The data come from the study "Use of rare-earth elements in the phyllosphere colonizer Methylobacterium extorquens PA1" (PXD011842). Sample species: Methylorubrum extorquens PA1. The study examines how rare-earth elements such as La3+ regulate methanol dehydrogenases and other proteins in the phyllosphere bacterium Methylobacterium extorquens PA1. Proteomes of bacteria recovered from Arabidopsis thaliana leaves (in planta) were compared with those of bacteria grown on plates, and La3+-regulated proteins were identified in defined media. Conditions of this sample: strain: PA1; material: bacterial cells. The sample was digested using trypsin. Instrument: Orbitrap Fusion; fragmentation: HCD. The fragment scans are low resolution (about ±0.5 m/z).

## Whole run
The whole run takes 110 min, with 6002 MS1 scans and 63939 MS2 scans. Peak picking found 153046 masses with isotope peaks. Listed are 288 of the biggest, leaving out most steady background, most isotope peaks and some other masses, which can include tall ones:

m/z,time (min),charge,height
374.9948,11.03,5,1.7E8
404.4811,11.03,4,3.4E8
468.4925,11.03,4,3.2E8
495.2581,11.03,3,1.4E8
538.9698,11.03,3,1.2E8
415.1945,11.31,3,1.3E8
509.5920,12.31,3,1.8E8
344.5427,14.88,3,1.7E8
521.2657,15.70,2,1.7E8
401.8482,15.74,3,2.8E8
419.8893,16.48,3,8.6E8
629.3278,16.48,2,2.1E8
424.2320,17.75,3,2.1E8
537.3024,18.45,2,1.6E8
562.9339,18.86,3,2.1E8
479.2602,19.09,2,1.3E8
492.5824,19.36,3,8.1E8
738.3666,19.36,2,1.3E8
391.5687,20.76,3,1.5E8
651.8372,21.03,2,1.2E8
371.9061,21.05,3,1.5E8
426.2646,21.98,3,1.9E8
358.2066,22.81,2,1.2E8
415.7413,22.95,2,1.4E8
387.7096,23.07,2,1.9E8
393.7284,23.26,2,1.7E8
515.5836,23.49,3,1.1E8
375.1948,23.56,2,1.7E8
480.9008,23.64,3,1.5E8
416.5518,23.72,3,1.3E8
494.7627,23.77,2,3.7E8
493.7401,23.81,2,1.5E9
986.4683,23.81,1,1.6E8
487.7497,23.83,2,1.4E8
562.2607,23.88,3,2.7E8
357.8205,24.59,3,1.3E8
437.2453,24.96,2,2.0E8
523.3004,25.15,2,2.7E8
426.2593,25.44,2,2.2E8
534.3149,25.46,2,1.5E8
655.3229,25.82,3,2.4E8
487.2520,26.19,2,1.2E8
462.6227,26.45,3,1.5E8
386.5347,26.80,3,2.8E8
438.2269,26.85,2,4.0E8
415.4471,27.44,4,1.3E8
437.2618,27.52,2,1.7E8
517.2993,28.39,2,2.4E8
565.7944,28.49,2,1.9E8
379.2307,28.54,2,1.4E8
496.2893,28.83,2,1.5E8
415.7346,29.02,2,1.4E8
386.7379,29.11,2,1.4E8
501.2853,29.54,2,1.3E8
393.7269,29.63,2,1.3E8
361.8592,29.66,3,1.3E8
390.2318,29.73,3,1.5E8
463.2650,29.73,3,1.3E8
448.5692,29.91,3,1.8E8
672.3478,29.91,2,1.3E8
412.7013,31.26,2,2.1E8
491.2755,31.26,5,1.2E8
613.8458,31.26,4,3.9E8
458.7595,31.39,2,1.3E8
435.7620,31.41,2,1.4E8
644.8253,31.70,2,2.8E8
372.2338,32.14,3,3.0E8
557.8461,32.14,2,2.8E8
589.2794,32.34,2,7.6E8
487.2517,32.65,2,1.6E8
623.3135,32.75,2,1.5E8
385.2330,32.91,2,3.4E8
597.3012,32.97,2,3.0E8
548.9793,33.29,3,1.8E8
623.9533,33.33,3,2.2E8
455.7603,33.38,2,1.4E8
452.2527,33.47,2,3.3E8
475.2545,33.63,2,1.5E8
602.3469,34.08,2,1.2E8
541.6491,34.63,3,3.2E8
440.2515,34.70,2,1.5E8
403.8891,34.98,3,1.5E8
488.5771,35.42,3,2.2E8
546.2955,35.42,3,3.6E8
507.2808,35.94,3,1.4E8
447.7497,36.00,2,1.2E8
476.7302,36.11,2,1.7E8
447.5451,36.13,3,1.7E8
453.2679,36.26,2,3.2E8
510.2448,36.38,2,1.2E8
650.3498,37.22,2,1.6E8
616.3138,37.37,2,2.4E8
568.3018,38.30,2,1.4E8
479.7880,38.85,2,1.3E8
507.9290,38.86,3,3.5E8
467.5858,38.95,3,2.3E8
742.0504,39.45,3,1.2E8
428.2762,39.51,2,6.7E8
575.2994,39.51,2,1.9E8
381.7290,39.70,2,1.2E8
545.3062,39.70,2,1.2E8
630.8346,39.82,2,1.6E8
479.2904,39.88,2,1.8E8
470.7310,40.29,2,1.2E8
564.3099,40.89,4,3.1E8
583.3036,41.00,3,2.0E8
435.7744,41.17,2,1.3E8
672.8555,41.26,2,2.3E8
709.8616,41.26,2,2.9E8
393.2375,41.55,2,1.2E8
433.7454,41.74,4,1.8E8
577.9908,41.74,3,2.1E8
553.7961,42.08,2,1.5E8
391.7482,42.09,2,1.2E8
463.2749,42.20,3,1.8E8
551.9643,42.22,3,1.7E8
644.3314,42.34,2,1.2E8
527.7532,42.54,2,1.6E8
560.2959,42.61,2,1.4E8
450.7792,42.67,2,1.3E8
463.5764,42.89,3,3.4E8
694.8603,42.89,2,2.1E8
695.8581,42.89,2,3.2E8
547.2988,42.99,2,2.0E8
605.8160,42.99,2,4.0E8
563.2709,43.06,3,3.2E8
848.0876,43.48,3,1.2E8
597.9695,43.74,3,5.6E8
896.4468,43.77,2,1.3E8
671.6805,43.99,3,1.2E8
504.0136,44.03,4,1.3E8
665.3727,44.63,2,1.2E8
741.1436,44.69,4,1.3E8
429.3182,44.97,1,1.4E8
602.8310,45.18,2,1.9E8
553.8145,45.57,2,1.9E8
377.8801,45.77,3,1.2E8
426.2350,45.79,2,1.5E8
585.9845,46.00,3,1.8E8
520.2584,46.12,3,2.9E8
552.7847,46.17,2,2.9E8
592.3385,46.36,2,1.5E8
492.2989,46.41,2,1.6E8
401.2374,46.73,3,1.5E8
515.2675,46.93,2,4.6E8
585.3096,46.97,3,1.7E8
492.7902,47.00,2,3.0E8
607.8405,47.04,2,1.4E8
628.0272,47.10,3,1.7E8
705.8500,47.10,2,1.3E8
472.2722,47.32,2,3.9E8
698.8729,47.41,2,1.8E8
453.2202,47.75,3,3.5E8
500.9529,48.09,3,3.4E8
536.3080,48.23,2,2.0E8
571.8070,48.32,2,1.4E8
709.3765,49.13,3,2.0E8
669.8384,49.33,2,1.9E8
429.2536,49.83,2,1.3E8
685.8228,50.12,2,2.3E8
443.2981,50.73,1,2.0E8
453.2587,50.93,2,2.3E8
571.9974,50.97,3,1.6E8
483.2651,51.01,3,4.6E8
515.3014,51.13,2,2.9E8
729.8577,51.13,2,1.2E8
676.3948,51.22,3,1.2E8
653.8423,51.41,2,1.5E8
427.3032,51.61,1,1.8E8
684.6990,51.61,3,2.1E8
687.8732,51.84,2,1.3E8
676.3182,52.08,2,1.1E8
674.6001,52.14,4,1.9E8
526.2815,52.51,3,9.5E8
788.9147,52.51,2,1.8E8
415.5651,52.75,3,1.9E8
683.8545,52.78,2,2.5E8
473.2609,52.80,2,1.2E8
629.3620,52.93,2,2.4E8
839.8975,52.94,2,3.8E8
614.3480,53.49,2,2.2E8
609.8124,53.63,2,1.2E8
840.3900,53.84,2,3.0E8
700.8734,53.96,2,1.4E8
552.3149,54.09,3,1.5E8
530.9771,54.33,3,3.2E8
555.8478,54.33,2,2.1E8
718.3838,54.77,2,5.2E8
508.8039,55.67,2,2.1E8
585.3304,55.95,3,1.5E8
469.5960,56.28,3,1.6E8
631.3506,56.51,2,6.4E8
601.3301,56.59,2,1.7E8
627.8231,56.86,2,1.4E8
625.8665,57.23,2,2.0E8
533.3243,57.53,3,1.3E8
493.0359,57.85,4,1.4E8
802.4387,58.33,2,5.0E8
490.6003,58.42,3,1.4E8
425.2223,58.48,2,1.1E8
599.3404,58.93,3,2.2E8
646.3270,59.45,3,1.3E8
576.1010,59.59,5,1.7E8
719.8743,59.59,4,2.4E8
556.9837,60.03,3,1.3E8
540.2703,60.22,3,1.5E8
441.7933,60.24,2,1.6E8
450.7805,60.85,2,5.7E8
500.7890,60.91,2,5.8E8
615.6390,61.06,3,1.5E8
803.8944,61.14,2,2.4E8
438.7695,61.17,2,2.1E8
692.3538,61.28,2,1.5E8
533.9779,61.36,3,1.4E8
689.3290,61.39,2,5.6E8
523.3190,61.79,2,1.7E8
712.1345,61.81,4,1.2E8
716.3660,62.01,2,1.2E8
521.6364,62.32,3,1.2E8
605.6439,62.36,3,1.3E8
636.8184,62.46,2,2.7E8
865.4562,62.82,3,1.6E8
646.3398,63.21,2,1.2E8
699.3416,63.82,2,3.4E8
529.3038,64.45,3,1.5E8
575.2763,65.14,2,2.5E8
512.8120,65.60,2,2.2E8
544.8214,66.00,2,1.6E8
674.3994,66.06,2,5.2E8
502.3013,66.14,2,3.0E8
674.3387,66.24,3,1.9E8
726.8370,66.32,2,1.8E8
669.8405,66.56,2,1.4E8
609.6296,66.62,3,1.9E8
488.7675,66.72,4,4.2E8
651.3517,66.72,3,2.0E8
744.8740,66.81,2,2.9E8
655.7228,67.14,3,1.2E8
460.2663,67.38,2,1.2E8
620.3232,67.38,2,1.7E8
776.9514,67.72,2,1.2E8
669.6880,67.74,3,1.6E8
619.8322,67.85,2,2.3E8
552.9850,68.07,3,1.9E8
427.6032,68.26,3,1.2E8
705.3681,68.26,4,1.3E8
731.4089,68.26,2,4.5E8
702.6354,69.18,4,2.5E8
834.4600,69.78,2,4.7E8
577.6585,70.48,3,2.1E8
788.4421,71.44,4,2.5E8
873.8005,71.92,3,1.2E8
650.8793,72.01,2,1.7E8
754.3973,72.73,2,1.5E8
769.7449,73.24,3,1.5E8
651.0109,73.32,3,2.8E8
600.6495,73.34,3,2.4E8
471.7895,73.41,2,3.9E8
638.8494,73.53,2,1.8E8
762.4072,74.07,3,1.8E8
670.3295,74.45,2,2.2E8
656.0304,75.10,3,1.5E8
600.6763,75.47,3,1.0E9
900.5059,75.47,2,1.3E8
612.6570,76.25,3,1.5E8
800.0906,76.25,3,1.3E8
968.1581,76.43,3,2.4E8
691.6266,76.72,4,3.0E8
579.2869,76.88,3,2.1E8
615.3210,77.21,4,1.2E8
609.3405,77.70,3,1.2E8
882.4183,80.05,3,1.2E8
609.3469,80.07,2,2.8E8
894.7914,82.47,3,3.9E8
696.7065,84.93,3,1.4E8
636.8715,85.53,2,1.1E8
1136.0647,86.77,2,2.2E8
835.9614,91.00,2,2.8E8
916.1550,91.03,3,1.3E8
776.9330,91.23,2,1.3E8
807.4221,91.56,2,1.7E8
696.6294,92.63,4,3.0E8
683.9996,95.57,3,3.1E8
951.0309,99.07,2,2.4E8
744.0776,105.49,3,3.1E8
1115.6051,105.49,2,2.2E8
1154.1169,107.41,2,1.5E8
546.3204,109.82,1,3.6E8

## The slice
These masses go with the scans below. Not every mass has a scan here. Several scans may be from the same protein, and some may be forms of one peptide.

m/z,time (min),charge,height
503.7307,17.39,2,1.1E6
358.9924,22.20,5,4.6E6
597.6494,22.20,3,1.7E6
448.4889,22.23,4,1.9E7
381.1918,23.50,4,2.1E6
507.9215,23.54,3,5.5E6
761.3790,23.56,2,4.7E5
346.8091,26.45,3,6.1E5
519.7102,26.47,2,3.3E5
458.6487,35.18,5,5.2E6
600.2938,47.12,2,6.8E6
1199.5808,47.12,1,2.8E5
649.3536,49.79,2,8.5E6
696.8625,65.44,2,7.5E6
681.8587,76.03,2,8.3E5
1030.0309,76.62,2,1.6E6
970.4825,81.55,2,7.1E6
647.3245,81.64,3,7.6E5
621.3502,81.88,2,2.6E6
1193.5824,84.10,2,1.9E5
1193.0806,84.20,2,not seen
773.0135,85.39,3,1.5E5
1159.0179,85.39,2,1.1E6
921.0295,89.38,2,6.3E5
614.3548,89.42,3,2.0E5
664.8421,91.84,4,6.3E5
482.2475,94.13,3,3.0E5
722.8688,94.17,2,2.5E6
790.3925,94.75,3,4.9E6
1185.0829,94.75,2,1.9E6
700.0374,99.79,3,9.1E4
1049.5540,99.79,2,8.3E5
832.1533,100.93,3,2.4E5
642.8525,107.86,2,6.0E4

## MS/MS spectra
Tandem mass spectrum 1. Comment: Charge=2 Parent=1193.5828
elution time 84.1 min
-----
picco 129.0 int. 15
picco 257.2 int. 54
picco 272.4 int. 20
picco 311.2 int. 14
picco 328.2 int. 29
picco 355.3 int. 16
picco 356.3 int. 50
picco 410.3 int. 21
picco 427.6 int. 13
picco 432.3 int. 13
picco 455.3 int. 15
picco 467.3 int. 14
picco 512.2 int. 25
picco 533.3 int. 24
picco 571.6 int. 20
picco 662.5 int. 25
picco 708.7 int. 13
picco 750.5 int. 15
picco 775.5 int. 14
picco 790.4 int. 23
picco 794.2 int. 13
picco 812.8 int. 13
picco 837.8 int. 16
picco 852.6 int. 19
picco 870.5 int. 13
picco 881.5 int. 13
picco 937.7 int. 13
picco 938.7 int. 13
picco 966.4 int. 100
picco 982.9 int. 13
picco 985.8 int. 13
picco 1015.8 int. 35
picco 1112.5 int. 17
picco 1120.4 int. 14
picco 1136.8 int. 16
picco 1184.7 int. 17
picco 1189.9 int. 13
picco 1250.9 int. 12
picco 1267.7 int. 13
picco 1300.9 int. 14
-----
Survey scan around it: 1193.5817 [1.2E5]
Rank 1: GAQVVGPVGNVDDALAM(ox)IETC(cam)PR selected as M+1
Est. probability: 0.98
Lower-ranked matches: none
Source protein: Response regulator (BK022_14300, A0A1S1P890, Methylorubrum extorquens)
Fragment annotation:
b2 129.0
b3 257.2
y2 272.4
a4 328.2
b4 356.3
y3 432.3
b5 455.3
b6 512.2
y4 533.3
y5 662.5
b8 708.7
y6 775.5
y17++ 937.7
y18++ 966.4
y19++ 1015.8

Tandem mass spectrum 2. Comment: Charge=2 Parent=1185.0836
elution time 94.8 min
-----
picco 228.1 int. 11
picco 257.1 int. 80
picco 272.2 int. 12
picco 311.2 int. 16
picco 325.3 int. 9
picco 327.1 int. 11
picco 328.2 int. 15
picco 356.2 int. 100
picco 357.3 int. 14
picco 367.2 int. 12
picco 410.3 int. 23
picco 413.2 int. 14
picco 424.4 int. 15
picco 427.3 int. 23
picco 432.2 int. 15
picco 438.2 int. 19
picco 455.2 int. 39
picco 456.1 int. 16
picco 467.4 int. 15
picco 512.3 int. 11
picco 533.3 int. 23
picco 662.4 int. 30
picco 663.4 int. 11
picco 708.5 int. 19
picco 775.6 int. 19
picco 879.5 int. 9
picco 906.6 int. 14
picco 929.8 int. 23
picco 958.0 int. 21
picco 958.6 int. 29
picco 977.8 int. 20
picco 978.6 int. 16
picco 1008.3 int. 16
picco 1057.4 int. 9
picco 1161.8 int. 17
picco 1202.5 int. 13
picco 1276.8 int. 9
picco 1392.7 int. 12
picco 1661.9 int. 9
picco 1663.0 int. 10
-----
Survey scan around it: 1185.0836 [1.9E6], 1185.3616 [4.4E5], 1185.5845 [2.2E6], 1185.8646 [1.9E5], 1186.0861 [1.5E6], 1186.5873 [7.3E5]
Rank 1: GAQVVGPVGNVDDALAMIETC(cam)PR
Est. probability: 0.99
Lower-ranked matches: none
Source protein: Response regulator (BK022_14300, A0A1S1P890, Methylorubrum extorquens)
Fragment annotation:
b3 257.1
y2 272.2
a4 328.2
b4 356.2
b4 iso1 357.3
a5 427.3
y3 432.2
b5-NH3 438.2
b5 455.2
b5 iso1 456.1
b6 512.3
y4 533.3
y5 662.4
y5 iso1 663.4
b8 708.5
y6 775.6
b10 879.5
y7 906.6
y17++ 929.8
y18++ 958.0
y8 977.8
y20++ 1057.4
y10 1161.8
y11 1276.8
b15 1392.7
y15 1661.9
y15 iso1 1663.0

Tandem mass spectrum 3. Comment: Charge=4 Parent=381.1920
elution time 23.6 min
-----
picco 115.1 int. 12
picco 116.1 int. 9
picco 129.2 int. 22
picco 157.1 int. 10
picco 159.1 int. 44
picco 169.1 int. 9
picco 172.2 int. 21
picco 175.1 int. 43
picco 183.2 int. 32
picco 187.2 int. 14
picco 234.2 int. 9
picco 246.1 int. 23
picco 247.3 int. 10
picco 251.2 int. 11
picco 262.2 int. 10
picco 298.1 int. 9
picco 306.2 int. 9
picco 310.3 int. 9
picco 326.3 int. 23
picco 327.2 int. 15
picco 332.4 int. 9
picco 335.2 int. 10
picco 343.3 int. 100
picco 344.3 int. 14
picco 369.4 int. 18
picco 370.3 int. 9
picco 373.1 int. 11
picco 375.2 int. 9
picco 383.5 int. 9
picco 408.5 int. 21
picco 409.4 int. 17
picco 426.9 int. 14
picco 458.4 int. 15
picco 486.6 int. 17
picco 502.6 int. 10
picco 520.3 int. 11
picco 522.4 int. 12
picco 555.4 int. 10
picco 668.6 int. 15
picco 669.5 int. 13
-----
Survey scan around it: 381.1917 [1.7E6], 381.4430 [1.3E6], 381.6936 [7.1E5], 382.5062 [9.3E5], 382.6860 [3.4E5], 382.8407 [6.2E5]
Rank 1: DAIHC(cam)EKPIDPAR
Est. probability: 0.99
Lower-ranked matches: none
Source protein: Response regulator (BK022_14300, A0A1S1P890, Methylorubrum extorquens)
Fragment annotation:
a2 159.1
b2-H2O 169.1
y1 175.1
b2 187.2
y2 246.1
y6++ 335.2
y3 343.3
y4 458.4
y11++ or y6 668.6

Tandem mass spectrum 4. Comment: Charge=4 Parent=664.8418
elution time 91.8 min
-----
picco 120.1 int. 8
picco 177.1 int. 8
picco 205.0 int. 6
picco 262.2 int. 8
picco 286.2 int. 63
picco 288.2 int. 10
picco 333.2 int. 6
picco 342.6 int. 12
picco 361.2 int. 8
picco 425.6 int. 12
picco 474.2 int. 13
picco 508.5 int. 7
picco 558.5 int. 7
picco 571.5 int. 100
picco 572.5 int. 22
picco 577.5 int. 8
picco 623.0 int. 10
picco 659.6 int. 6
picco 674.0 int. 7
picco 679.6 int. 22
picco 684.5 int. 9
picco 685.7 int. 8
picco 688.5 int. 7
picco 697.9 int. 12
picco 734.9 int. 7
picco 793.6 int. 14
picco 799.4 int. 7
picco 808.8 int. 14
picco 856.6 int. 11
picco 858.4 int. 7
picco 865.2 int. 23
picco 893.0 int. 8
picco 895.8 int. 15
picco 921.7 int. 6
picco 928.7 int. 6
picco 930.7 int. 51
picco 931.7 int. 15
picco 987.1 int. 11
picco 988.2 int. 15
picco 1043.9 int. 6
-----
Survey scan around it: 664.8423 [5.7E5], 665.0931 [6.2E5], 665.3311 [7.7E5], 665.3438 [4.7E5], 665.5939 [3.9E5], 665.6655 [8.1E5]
Rank 1: EKEADQAAVDAMRAELMLLPIEGR
Est. probability: 0.90
Lower-ranked matches: none
Source protein: Fructose-1,6-bisphosphatase (glpX, A0A1S1NZH6, Methylorubrum extorquens)
Fragment annotation:
y5++ 286.2
y3 361.2
y4 474.2
y5 571.5
y5 iso1 572.5
y6 684.5
b14-H2O++ 734.9
b15-H2O++ 799.4
b15++ 808.8
y15++ 858.4
b16++ 865.2
b17-H2O++ 921.7
y8 928.7
b17++ 930.7
b18++ 987.1
b19++ 1043.9

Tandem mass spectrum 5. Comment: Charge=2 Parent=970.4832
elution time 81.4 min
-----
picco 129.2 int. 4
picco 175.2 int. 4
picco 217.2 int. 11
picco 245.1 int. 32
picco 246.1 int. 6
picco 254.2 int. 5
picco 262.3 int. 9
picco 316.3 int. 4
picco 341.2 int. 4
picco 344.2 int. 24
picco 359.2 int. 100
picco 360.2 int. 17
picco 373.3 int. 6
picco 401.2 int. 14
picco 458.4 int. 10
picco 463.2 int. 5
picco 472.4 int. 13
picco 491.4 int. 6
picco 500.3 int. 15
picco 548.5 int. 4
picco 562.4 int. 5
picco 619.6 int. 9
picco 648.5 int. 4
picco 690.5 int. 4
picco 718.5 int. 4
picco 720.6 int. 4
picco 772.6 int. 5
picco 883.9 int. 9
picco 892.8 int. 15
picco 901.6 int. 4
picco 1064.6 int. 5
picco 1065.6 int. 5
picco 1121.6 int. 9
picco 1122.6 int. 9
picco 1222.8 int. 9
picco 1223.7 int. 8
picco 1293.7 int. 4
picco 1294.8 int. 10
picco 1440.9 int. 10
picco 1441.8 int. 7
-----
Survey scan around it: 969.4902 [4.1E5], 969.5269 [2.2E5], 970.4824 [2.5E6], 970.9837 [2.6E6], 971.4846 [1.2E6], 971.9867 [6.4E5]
Rank 1: GVPFVFATGYEENAVPSR
Est. probability: 0.99
Lower-ranked matches: none
Source protein: Response regulator (BK022_14300, A0A1S1P890, Methylorubrum extorquens)
Fragment annotation:
a2 129.2
y1 175.2
y2-NH3 245.1
b3 254.2
y2 262.3
y3-H2O 341.2
y3 359.2
y3 iso1 360.2
a4 373.3
b4 401.2
y4 458.4
a5 472.4
b5 500.3
a6 619.6
a7 690.5
b7 718.5
y7 772.6
y16++ 892.8
y8 901.6
y9 1064.6
y10 1121.6
y11 1222.8
y11 iso1 1223.7
y12 1293.7
y13 1440.9
y13 iso1 1441.8

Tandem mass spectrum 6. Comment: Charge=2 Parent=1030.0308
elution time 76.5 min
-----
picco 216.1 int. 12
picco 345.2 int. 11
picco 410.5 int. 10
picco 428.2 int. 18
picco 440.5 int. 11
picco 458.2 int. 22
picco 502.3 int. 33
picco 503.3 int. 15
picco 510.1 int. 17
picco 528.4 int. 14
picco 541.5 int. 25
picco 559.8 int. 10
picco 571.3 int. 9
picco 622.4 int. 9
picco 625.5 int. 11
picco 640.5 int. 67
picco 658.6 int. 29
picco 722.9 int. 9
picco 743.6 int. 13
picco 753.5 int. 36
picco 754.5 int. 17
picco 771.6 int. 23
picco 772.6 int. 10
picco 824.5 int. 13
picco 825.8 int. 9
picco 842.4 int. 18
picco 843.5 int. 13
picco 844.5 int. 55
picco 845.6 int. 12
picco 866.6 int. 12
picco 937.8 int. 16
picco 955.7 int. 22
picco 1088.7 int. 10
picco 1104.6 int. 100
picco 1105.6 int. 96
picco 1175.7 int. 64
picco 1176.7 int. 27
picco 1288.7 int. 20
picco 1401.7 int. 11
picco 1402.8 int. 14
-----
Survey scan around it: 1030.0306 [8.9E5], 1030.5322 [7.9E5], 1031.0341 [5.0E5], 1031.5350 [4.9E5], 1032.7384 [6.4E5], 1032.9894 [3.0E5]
Rank 1: LSQETVLLAPYPGGMPTER
Est. probability: 0.90
Lower-ranked matches: none
Source protein: Uncharacterized protein (BK022_00450, A0A1S1PE65, Methylorubrum extorquens)
Fragment annotation:
b4-H2O 440.5
b4 458.2
y4 502.3
y4 iso1 503.3
b5-H2O 541.5
b6-H2O 640.5
b6 658.6
a7 743.6
b7-H2O 753.5
b7 771.6
b7 iso1 772.6
y8 844.5
y8 iso1 845.6
b8-H2O 866.6
b9-H2O 937.8
b9 955.7
y10 1104.6
y11 1175.7
y11 iso1 1176.7
y12 1288.7
y13 1401.7

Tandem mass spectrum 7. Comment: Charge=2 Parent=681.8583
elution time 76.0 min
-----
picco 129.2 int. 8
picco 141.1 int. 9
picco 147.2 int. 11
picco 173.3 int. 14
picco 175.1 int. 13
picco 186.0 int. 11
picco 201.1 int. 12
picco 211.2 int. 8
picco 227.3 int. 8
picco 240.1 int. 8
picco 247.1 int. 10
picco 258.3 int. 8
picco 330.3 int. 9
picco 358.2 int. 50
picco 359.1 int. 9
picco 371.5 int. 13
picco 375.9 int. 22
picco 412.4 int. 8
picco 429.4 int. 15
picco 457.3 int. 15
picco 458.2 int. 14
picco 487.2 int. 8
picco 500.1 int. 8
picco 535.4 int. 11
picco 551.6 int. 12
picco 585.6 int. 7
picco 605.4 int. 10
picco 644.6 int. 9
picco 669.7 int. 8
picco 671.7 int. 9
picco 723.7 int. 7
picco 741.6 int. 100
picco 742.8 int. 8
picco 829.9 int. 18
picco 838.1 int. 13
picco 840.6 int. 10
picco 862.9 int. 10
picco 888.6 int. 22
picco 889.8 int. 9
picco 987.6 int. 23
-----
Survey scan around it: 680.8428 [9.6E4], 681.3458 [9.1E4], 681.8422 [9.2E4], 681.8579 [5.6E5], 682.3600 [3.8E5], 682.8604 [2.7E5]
Rank 1: EVM(ox)VFPVADALR
Est. probability: 0.99
Lower-ranked matches: none
Source protein: Response regulator (BK022_14300, A0A1S1P890, Methylorubrum extorquens)
Fragment annotation:
y1 175.1
a2 201.1
b2-H2O 211.2
b3-H2O 358.2
y7++ 371.5
b3 375.9
b4-H2O or y4-NH3 457.3
y6 644.6
y7-H2O 723.7
y7 741.6
y7 iso1 742.8
y8 888.6
y8 iso1 889.8
y9 987.6

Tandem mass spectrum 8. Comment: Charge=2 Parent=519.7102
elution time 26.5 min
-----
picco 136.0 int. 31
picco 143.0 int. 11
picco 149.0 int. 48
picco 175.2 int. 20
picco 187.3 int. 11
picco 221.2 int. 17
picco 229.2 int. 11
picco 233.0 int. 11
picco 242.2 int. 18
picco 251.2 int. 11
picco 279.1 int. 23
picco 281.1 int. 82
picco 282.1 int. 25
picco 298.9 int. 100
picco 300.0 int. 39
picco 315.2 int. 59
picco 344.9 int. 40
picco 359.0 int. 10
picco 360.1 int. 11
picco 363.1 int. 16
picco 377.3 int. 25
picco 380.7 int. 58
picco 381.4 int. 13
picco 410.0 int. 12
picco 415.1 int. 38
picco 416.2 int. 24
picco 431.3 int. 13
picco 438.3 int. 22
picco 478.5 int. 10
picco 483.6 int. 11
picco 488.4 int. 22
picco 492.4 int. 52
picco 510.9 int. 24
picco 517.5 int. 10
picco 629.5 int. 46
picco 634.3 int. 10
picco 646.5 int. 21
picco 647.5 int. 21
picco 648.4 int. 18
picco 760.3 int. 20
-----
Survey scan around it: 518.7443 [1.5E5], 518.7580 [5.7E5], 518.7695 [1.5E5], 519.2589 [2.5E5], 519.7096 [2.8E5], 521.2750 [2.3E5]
Rank 1: YDMHDMAR
Est. probability: 0.99
Lower-ranked matches: none
Source protein: Fructose-1,6-bisphosphatase (glpX, A0A1S1NZH6, Methylorubrum extorquens)
Fragment annotation:
y1 175.2
y2-NH3 229.2
a2 251.2
b2 279.1
y5++ 315.2
y3 377.3
y6++ 380.7
b3 410.0
y7++ 438.3
y4 492.4
precursor-H2O++ 510.9
y5 629.5
y6 760.3

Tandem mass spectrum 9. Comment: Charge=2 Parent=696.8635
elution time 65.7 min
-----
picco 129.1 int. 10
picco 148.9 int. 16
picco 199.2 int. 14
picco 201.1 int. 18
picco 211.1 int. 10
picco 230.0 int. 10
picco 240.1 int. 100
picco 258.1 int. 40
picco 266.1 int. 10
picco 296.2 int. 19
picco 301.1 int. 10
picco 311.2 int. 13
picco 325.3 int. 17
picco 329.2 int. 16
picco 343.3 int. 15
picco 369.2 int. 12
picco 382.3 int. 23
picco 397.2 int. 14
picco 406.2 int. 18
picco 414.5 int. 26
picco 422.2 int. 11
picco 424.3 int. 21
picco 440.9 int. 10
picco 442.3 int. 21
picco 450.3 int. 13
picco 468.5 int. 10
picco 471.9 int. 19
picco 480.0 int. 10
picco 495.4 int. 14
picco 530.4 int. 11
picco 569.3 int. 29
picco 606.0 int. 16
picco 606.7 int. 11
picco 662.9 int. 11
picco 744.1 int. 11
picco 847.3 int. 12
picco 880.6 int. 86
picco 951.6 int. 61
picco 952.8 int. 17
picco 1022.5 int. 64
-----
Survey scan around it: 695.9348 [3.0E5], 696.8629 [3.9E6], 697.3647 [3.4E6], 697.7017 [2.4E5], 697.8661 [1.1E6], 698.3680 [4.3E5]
Rank 1: GSLLAAPDVYMQK
Est. probability: 0.99
Lower-ranked matches: none
Source protein: Fructose-1,6-bisphosphatase (glpX, A0A1S1NZH6, Methylorubrum extorquens)
Fragment annotation:
y1-H2O 129.1
b3-H2O 240.1
b3 258.1
a4 343.3
y3 406.2
a5 414.5
b5-H2O 424.3
y7++ 440.9
b5 442.3
b6-H2O 495.4
y4 569.3
y7 880.6
y8 951.6
y8 iso1 952.8
y9 1022.5

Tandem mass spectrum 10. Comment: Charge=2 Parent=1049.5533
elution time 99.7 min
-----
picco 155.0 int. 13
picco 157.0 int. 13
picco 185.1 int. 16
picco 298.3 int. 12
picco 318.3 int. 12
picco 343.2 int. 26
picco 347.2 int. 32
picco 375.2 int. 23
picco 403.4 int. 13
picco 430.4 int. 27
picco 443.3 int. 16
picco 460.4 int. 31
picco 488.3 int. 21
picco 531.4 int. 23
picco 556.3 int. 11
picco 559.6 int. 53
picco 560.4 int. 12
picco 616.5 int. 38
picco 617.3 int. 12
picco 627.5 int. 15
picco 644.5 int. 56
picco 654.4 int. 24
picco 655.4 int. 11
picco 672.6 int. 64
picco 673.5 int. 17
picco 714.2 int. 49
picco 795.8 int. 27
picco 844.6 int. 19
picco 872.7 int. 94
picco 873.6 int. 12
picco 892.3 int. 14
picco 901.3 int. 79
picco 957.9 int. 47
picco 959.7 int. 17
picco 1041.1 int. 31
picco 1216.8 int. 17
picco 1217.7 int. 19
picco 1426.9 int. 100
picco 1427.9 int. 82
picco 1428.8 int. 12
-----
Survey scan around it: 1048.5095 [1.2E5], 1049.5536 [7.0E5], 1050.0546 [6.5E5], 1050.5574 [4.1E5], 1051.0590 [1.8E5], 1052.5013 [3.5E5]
Rank 1: IAIGPGYPLGTVDLDWSPAR
Est. probability: 0.99
Lower-ranked matches: none
Source protein: Fructose-1,6-bisphosphatase (glpX, A0A1S1NZH6, Methylorubrum extorquens)
Fragment annotation:
b3 298.3
y3 343.2
y4 430.4
y5 616.5
a7 644.5
b7-H2O 654.4
b7-H2O iso1 655.4
b7 672.6
b7 iso1 673.5
y13++ 714.2
y14++ 795.8
y7 844.6
y16++ 872.7
y17-H2O++ 892.3
y17++ 901.3
y18++ 957.9
y8 959.7
y11 1216.8
y13 1426.9
y13 iso1 1427.9

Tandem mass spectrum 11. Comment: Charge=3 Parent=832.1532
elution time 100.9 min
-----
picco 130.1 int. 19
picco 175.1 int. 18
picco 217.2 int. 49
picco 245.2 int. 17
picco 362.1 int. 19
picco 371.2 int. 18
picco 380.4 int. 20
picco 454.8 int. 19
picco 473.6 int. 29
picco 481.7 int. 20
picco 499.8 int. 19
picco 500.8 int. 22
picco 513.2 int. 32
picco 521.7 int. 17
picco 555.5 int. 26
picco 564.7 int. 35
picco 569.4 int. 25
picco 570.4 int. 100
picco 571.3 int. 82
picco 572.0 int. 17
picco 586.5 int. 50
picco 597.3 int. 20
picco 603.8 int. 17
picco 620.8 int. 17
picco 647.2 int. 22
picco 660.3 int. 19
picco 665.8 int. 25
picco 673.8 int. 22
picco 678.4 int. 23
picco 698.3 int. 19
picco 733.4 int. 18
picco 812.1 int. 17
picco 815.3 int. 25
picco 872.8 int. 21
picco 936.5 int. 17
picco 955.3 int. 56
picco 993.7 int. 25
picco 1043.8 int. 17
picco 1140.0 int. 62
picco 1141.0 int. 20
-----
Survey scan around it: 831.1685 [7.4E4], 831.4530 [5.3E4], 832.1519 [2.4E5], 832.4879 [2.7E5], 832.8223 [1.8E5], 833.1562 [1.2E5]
Rank 1: MIDIIKQIQASNPGLGTTIIVLR
Est. probability: 0.90
Lower-ranked matches: none
Source protein: Uncharacterized protein (BK022_00450, A0A1S1PE65, Methylorubrum extorquens)
Fragment annotation:
y1 175.1
a2 217.2
b2 245.2
b4 473.6
y11++ 570.4
b5 586.5
b12++ 678.4
b15++ 812.1
y8 872.8
y18++ 955.3
y11 1140.0
y11 iso1 1141.0

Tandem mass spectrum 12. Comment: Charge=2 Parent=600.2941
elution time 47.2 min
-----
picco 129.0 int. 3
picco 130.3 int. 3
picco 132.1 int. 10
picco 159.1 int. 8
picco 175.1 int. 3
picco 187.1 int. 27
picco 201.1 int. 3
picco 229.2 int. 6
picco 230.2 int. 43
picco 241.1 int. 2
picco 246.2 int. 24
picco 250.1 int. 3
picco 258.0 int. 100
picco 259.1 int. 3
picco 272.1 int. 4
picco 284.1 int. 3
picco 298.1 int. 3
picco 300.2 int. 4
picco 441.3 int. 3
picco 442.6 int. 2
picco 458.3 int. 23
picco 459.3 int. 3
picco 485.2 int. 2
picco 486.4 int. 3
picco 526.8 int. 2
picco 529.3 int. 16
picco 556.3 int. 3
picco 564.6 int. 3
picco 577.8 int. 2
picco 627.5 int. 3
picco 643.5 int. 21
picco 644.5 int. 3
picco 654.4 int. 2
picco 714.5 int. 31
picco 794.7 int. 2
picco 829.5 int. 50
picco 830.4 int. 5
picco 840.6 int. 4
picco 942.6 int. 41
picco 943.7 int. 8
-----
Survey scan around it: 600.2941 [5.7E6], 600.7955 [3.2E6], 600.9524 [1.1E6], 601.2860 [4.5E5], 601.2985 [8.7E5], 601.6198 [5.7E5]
Rank 1: AWIDANAPDAR
Est. probability: 0.99
Lower-ranked matches: none
Source protein: Uncharacterized protein (BK022_00450, A0A1S1PE65, Methylorubrum extorquens)
Fragment annotation:
immonium W 159.1
y1 175.1
y2-NH3 229.2
a2 230.2
y2 246.2
b2 258.0
y4-NH3 441.3
y4 458.3
y4 iso1 459.3
b4 486.4
y5 529.3
y6 643.5
y6 iso1 644.5
b6-NH3 654.4
y7 714.5
y8 829.5
y8 iso1 830.4
y9 942.6
y9 iso1 943.7

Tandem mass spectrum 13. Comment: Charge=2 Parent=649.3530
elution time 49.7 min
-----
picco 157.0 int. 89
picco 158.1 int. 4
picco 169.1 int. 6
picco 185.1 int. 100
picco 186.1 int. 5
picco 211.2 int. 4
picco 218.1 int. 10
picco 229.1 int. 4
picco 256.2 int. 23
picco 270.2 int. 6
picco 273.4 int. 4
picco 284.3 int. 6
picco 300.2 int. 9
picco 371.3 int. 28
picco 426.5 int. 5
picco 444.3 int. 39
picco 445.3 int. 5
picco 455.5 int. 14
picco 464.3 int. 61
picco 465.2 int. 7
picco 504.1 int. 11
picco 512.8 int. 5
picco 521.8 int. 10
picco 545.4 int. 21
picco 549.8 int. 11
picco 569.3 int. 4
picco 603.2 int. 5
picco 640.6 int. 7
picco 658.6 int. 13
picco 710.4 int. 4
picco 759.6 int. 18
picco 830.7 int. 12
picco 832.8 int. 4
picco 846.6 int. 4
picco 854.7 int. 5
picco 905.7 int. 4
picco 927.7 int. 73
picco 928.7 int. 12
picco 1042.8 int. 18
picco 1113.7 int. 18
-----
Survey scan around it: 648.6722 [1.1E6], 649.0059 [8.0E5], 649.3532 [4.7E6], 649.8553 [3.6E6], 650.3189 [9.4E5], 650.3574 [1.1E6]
Rank 1: ALADPATLTPEAK
Est. probability: 0.99
Lower-ranked matches: none
Source protein: Uncharacterized protein (BK022_00450, A0A1S1PE65, Methylorubrum extorquens)
Fragment annotation:
a2 157.0
b2 185.1
y2 218.1
b3 256.2
b4 371.3
y4-H2O 426.5
y4 444.3
y4 iso1 445.3
y9-H2O++ 455.5
y9++ 464.3
y10-H2O++ 512.8
y10++ 521.8
y5 545.4
y6 658.6
y7 759.6
y8 830.7
b9 854.7
y9 927.7
y9 iso1 928.7
y10 1042.8
y11 1113.7

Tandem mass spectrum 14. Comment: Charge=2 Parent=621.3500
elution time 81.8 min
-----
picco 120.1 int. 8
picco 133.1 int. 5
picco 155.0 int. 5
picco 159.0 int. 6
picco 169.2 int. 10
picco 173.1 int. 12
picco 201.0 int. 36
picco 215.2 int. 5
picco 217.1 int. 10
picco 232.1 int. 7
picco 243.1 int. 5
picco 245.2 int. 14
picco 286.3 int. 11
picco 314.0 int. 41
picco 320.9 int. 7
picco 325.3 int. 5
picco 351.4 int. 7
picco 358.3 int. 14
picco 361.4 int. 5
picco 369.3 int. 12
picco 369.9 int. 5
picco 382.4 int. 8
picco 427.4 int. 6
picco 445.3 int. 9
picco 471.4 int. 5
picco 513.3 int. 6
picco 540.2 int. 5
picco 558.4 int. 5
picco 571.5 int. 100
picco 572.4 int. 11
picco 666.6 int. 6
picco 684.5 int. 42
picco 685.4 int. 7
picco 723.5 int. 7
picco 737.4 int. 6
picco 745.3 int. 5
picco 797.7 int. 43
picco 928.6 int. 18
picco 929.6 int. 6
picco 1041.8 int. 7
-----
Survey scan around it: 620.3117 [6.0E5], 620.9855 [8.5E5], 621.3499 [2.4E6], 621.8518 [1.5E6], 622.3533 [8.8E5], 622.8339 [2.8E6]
Against scan 4, this peptide measures about 1414.65 Da lighter. Recurring here: scan 4's y3, y5, y6 and y8.
Rank 1: AELMLLPIEGR
Est. probability: 0.99
Lower-ranked matches: none
Source protein: Fructose-1,6-bisphosphatase (glpX, A0A1S1NZH6, Methylorubrum extorquens)
Fragment annotation:
a2 173.1
b2 201.0
y2-NH3 215.2
y2 232.1
a3 286.3
b3 314.0
y3 361.4
b4-H2O 427.4
b4 445.3
b5-H2O 540.2
b5 558.4
y5 571.5
y5 iso1 572.4
y6-H2O 666.6
y6 684.5
y6 iso1 685.4
y7 797.7
y8 928.6
y8 iso1 929.6
y9 1041.8

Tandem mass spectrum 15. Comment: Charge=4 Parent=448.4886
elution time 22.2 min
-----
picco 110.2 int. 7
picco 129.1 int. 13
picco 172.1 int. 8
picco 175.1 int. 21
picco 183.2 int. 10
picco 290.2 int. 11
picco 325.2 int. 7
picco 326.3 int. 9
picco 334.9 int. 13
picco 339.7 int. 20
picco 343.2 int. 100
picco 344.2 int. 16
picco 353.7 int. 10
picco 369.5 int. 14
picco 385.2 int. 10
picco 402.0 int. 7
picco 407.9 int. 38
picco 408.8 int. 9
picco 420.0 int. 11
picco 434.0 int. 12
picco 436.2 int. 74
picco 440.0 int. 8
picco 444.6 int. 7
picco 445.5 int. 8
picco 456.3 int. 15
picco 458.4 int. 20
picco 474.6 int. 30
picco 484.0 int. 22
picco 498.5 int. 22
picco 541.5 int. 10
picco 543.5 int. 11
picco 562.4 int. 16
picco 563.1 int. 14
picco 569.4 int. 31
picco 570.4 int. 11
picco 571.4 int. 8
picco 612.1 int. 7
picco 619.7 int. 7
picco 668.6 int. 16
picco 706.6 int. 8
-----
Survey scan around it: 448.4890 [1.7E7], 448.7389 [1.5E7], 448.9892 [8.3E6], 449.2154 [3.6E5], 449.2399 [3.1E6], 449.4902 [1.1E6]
Compared with scan 3, this peptide measures about 269.19 Da heavier. The peaks in common include that scan's y1, y3, y4 and y6++. Shifted by that mass: scan 3's b2 to 456.3 (b4 here).
Rank 1: LRDAIHC(cam)EKPIDPAR
Est. probability: 0.99
Lower-ranked matches: none
Source protein: Response regulator (BK022_14300, A0A1S1P890, Methylorubrum extorquens)
Fragment annotation:
immonium H 110.2
y3++ 172.1
y1 175.1
y3-H2O 325.2
y3-NH3 326.3
y6++ 334.9
y3 343.2
b6++ 353.7
b3 385.2
b10+++ 407.9
b7++ 434.0
b11+++ 445.5
b4 456.3
y4 458.4
b12+++ 484.0
b8++ 498.5
y9++ 543.5
b9++ 562.4
b5 569.4
b5 iso1 570.4
y10++ 612.1
y6 or y11++ 668.6
b6 706.6

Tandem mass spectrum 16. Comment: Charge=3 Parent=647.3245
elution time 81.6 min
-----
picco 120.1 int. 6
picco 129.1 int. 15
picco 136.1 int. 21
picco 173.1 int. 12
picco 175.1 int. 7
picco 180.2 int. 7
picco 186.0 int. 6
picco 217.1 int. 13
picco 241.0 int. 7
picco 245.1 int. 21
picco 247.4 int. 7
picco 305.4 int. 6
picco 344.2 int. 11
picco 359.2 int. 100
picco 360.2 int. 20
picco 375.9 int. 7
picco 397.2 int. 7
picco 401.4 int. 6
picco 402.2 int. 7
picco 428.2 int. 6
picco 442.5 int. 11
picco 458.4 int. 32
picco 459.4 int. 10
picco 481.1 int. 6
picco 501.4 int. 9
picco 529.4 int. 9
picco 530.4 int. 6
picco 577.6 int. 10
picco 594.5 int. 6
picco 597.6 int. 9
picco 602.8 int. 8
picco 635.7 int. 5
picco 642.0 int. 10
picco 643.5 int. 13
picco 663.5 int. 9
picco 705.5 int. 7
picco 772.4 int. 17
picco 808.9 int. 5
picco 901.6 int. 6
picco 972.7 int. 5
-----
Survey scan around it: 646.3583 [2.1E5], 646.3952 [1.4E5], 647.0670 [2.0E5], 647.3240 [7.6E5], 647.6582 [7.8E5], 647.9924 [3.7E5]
Same neutral mass as scan 5, in a different charge state and at about the same time. The peaks in common include scan 5's b4, y1, y3, y4, y7 and y8.
Rank 1: GVPFVFATGYEENAVPSR
Est. probability: 0.90
Lower-ranked matches: none
Source protein: Response regulator (BK022_14300, A0A1S1P890, Methylorubrum extorquens)
Fragment annotation:
immonium F 120.1
a2 129.1
immonium Y 136.1
y1 175.1
y3++ 180.2
y2-NH3 245.1
y3 359.2
y3 iso1 360.2
b4 401.4
y4 458.4
y4 iso1 459.4
y5 529.4
y6 643.5
y7 772.4
y8 901.6

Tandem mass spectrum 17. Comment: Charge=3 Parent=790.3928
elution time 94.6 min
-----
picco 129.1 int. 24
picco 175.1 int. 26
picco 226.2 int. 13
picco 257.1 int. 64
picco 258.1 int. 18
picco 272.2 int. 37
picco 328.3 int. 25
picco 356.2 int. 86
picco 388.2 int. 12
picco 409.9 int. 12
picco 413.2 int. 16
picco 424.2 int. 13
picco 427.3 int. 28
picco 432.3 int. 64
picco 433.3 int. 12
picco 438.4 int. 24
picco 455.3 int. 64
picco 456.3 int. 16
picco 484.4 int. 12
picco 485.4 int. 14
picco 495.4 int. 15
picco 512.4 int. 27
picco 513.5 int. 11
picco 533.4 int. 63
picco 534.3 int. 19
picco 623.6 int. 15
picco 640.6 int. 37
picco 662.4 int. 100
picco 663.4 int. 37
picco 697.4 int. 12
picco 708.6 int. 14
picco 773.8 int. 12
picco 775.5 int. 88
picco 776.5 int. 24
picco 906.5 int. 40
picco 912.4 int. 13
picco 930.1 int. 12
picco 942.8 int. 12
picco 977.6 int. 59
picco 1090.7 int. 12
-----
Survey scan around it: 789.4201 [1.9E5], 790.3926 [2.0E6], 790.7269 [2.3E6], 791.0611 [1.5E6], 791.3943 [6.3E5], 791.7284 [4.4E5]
The same neutral mass as scan 2, in a different charge state and at about the same time. Recurring here: that scan's b8, y2, y3, y4, y5, y6, y7 and y8.
Rank 1: GAQVVGPVGNVDDALAMIETC(cam)PR
Est. probability: 0.99
Lower-ranked matches: none
Source protein: Response regulator (BK022_14300, A0A1S1P890, Methylorubrum extorquens)
Fragment annotation:
b2 129.1
y1 175.1
b3 257.1
y2 272.2
a4 328.3
b4 356.2
a5 427.3
y3 432.3
y3 iso1 433.3
b5-NH3 438.4
b5 455.3
b5 iso1 456.3
a6 484.4
b6-NH3 495.4
b6 512.4
b6 iso1 513.5
y4 533.4
y4 iso1 534.3
b14++ 640.6
y5 662.4
y5 iso1 663.4
b8 708.6
y6 775.5
y6 iso1 776.5
y7 906.5
y8 977.6
y9 1090.7

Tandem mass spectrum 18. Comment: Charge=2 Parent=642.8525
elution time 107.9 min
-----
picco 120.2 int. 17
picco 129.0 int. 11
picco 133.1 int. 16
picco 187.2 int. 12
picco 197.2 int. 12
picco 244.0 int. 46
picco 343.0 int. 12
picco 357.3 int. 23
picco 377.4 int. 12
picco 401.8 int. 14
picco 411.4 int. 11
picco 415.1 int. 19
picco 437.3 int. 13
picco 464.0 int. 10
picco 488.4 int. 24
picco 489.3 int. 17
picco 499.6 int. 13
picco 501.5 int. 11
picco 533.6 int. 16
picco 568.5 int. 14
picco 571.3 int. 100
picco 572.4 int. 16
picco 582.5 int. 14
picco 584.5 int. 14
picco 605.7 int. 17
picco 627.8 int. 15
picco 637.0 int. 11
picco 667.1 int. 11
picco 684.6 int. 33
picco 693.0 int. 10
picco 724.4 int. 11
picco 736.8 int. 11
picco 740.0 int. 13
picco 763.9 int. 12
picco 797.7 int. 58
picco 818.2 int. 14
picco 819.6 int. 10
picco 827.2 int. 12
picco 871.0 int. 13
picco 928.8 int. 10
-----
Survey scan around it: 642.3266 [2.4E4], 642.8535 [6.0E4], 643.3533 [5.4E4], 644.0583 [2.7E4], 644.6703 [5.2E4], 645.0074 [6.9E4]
Against scan 14, this peptide measures about 43.00 Da heavier. Recurring here: that scan's y5, y6, y7 and y8. Shifted by that mass: that scan's b2 to 244.0, b3 to 357.3, b4 to 488.4.
Rank 1: (carb)-AELMLLPIEGR
Est. probability: 0.85
Lower-ranked matches: none
Source protein: Fructose-1,6-bisphosphatase (glpX, A0A1S1NZH6, Methylorubrum extorquens)
Fragment annotation:
b2 244.0
y6++ 343.0
b3 357.3
b4 488.4
y5 571.3
y5 iso1 572.4
y6 684.6
y7 797.7
y8 928.8

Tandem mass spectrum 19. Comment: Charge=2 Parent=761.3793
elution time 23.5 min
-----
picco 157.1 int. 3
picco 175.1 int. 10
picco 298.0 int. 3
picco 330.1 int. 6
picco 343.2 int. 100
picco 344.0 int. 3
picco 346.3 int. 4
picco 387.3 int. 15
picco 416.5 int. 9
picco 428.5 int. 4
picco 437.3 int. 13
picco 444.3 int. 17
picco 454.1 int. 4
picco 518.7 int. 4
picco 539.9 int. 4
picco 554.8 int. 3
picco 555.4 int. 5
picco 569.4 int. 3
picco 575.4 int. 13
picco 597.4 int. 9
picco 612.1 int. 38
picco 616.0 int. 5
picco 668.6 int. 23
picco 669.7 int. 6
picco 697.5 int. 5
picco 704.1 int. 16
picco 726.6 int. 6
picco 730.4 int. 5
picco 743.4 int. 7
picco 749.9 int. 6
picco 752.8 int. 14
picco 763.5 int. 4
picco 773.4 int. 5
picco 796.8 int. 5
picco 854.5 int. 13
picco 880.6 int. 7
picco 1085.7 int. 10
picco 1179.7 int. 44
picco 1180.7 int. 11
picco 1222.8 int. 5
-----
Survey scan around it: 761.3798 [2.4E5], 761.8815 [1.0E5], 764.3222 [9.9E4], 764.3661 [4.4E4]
Against scan 15, this peptide measures about 269.18 Da lighter. The peaks in common include that scan's y1, y3 and y10++. Moved by the same mass: that scan's b6 to 437.3 (b4 here).
Rank 1: DAIHC(cam)EKPIDPAR
Est. probability: 0.99
Lower-ranked matches: none
Source protein: Response regulator (BK022_14300, A0A1S1P890, Methylorubrum extorquens)
Fragment annotation:
y1 175.1
y3 343.2
b4 437.3
a5 569.4
b5 597.4
y10++ 612.1
y6 668.6
y6 iso1 669.7
y12++ 704.1
b6 726.6
precursor-H2O++ 752.8
y7 796.8
b7 854.5
y9 1085.7
b10 1179.7
b10 iso1 1180.7
y10 1222.8

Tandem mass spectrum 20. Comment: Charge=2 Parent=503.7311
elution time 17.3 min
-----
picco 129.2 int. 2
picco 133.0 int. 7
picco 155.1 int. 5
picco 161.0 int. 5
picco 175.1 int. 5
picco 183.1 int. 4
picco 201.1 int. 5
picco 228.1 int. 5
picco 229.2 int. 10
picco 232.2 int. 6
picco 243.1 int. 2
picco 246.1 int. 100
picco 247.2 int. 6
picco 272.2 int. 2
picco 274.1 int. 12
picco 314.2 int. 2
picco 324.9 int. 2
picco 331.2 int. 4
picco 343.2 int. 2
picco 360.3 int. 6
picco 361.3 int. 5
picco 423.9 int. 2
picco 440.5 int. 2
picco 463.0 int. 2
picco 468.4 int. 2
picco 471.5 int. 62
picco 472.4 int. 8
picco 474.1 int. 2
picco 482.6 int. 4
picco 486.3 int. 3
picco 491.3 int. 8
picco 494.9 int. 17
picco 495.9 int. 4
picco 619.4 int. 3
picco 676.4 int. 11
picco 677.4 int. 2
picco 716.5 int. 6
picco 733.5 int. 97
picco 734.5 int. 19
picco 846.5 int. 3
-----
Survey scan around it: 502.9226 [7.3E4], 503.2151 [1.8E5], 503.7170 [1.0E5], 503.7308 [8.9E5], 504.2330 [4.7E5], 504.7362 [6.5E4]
Rank 1: C(cam)IGGQMQGR
Est. probability: 0.99
Lower-ranked matches: none
Source protein: Fructose-1,6-bisphosphatase (glpX, A0A1S1NZH6, Methylorubrum extorquens)
Fragment annotation:
y1 175.1
y2 232.2
a2 or y4++ 246.1
b2 274.1
b3-NH3 314.2
b3 331.2
y3-NH3 343.2
y3 360.3
y8++ 423.9
y4 491.3
precursor-H2O++ 494.9
y5 619.4
y6 676.4
y6 iso1 677.4
y7 733.5
y7 iso1 734.5
y8 846.5

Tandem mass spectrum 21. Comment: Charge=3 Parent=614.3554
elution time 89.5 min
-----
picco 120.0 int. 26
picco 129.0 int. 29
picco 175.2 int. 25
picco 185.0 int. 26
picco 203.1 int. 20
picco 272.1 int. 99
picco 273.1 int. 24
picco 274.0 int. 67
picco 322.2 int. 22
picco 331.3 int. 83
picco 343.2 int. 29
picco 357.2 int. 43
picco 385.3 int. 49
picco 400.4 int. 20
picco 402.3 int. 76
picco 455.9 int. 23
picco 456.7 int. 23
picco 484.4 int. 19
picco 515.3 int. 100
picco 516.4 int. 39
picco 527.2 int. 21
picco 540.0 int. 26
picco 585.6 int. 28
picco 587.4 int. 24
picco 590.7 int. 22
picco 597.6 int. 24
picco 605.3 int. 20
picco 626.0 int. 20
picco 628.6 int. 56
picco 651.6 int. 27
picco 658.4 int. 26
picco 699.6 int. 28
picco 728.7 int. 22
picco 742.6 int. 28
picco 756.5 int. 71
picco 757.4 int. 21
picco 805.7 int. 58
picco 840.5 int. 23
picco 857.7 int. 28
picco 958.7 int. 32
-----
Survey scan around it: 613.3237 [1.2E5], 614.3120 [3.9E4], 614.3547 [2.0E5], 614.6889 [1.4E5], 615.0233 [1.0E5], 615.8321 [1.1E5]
Rank 1: GDVIVAATGVTTGALLAGVR
Est. probability: 0.99
Lower-ranked matches: none
Source protein: Fructose-1,6-bisphosphatase (glpX, A0A1S1NZH6, Methylorubrum extorquens)
Fragment annotation:
y1 175.2
b3 272.1
y3 331.3
b4 385.3
y4 402.3
b5 484.4
y5 515.3
y5 iso1 516.4
y6 628.6
y7 699.6
y8 756.5
y8 iso1 757.4
y9-NH3 840.5
y9 857.7
y10 958.7

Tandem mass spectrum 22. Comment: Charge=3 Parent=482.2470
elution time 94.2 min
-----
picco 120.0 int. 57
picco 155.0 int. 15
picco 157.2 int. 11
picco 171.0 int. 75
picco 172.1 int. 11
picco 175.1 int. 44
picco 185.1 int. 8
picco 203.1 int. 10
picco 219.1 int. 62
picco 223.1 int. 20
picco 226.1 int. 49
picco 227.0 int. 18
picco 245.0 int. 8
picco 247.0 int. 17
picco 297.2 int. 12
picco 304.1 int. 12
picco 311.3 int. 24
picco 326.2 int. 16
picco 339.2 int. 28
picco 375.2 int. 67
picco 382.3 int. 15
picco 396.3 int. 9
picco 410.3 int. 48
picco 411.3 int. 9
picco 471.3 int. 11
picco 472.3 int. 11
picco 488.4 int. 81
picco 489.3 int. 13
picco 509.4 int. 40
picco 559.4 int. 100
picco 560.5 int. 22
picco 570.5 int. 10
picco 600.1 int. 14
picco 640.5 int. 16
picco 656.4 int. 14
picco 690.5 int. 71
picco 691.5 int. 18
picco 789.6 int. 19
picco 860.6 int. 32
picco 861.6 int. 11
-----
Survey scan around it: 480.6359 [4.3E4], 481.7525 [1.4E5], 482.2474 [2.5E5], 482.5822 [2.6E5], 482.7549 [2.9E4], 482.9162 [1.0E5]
Rank 1: DMPGAIAVMALAER
Est. probability: 0.99
Lower-ranked matches: none
Source protein: Fructose-1,6-bisphosphatase (glpX, A0A1S1NZH6, Methylorubrum extorquens)
Fragment annotation:
y1-H2O 157.2
y1 175.1
a2 219.1
y4++ 245.0
y2 304.1
b3-H2O 326.2
y3 375.2
y4 488.4
y4 iso1 489.3
y5 559.4
y5 iso1 560.5
y12++ 600.1
b7 656.4
y6 690.5
y6 iso1 691.5
y7 789.6
y8 860.6
y8 iso1 861.6

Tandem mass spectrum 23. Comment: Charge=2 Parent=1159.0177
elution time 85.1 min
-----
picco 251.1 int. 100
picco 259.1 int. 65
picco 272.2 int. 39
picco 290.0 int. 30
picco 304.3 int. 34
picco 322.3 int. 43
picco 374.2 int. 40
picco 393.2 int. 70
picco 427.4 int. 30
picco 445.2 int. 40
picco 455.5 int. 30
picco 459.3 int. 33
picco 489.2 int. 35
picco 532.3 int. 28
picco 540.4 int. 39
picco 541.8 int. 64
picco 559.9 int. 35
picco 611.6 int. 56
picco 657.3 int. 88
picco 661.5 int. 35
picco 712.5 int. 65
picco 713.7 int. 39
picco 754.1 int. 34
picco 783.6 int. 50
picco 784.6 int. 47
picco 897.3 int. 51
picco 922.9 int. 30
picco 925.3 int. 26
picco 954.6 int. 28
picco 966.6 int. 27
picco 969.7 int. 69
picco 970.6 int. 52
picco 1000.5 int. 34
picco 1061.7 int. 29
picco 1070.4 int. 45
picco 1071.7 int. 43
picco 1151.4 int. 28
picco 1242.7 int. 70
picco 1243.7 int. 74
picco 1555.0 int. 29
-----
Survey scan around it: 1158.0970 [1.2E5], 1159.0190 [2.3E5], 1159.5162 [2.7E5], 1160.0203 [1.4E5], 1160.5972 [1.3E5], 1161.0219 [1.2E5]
Rank 1: HLAAFATAWTGDPTLDDDEEAA
Est. probability: 0.99
Lower-ranked matches: none
Source protein: Uncharacterized protein (BK022_00450, A0A1S1PE65, Methylorubrum extorquens)
Fragment annotation:
b2 251.1
y3 290.0
b3-H2O 304.3
b3 322.3
b4 393.2
b5 540.4
b6 611.6
b7 712.5
b8 783.6
b9 969.7
b9 iso1 970.6
b12 1242.7

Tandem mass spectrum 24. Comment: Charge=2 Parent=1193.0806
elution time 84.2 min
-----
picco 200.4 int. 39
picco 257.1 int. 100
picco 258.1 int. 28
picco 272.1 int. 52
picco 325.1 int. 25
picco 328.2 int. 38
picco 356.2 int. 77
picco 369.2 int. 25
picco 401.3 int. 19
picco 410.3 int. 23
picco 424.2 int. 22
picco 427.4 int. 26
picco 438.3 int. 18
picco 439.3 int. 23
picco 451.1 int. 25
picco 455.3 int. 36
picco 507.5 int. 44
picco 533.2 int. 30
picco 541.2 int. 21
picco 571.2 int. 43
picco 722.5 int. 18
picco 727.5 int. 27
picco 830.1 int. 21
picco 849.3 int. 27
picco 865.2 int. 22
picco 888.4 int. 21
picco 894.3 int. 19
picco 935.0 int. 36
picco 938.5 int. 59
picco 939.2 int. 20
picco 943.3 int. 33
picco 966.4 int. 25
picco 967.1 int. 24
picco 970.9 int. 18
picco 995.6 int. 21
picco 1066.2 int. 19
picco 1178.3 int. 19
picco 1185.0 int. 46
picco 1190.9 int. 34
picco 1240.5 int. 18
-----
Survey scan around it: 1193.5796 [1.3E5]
Relative to scan 17, the neutral mass is about 15.99 Da heavier. Shared peaks include that scan's b3, b4, b5, y2 and y4.
Rank 1: GAQVVGPVGNVDDALAM(ox)IETC(cam)PR
Est. probability: 0.60
Lower-ranked matches: none
Source protein: Response regulator (BK022_14300, A0A1S1P890, Methylorubrum extorquens), if the peptide is right
Fragment annotation:
b3 257.1
y2 272.1
a4 328.2
b4 356.2
a5 427.4
b5-NH3 438.3
b5 455.3
y4 533.2
precursor-NH3++ 1185.0

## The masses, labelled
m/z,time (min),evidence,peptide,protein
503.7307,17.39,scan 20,C(cam)IGGQMQGR,glpX
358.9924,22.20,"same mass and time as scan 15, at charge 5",LRDAIHC(cam)EKPIDPAR,Response regulator (A0A1S1P890)
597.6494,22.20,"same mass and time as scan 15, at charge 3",LRDAIHC(cam)EKPIDPAR,Response regulator (A0A1S1P890)
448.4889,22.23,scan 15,LRDAIHC(cam)EKPIDPAR,Response regulator (A0A1S1P890)
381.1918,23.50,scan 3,DAIHC(cam)EKPIDPAR,Response regulator (A0A1S1P890)
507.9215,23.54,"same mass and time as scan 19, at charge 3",DAIHC(cam)EKPIDPAR,Response regulator (A0A1S1P890)
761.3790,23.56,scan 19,DAIHC(cam)EKPIDPAR,Response regulator (A0A1S1P890)
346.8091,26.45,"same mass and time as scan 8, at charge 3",YDMHDMAR,glpX
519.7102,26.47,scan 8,YDMHDMAR,glpX
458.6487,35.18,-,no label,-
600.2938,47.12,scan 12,AWIDANAPDAR,Uncharacterized protein (A0A1S1PE65)
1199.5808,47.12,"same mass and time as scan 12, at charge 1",AWIDANAPDAR,Uncharacterized protein (A0A1S1PE65)
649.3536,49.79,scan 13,ALADPATLTPEAK,Uncharacterized protein (A0A1S1PE65)
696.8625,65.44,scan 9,GSLLAAPDVYMQK,glpX
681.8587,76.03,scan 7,EVM(ox)VFPVADALR,Response regulator (A0A1S1P890)
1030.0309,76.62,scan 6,LSQETVLLAPYPGGMPTER,Uncharacterized protein (A0A1S1PE65)
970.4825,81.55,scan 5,GVPFVFATGYEENAVPSR,Response regulator (A0A1S1P890)
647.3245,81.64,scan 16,GVPFVFATGYEENAVPSR,Response regulator (A0A1S1P890)
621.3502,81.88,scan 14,AELMLLPIEGR,glpX
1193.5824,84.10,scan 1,GAQVVGPVGNVDDALAM(ox)IETC(cam)PR selected as M+1,Response regulator (A0A1S1P890)
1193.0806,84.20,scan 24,GAQVVGPVGNVDDALAM(ox)IETC(cam)PR (uncertain),"Response regulator (A0A1S1P890), if the peptide is right"
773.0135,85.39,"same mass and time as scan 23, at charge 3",HLAAFATAWTGDPTLDDDEEAA,Uncharacterized protein (A0A1S1PE65)
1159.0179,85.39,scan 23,HLAAFATAWTGDPTLDDDEEAA,Uncharacterized protein (A0A1S1PE65)
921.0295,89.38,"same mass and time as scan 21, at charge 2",GDVIVAATGVTTGALLAGVR,glpX
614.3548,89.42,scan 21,GDVIVAATGVTTGALLAGVR,glpX
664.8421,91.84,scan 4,EKEADQAAVDAMRAELMLLPIEGR,glpX
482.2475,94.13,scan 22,DMPGAIAVMALAER,glpX
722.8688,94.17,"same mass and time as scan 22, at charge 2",DMPGAIAVMALAER,glpX
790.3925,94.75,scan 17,GAQVVGPVGNVDDALAMIETC(cam)PR,Response regulator (A0A1S1P890)
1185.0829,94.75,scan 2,GAQVVGPVGNVDDALAMIETC(cam)PR,Response regulator (A0A1S1P890)
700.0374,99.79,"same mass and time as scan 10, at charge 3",IAIGPGYPLGTVDLDWSPAR,glpX
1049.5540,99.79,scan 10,IAIGPGYPLGTVDLDWSPAR,glpX
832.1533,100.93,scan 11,MIDIIKQIQASNPGLGTTIIVLR,Uncharacterized protein (A0A1S1PE65)
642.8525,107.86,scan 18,(carb)-AELMLLPIEGR,glpX

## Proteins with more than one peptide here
- Scans 1, 2, 3, 5, 7, 15, 16, 17 and 19: 5 peptides of Response regulator (BK022_14300, A0A1S1P890, Methylorubrum extorquens). These scans cover residues 34-56, 68-79 and 82-114 of its 126 residues. Scan 24 may belong here too.
- Scans 4, 8, 9, 10, 14, 18, 20, 21 and 22: 8 peptides of Fructose-1,6-bisphosphatase (glpX, A0A1S1NZH6, Methylorubrum extorquens). These scans cover residues 41-64, 108-154, 237-245 and 269-296 of its 331 residues.
- Scans 6, 11, 12, 13 and 23: 5 peptides of Uncharacterized protein (BK022_00450, A0A1S1PE65, Methylorubrum extorquens). These scans cover residues 1-23, 28-70 and 82-103 of its 103 residues.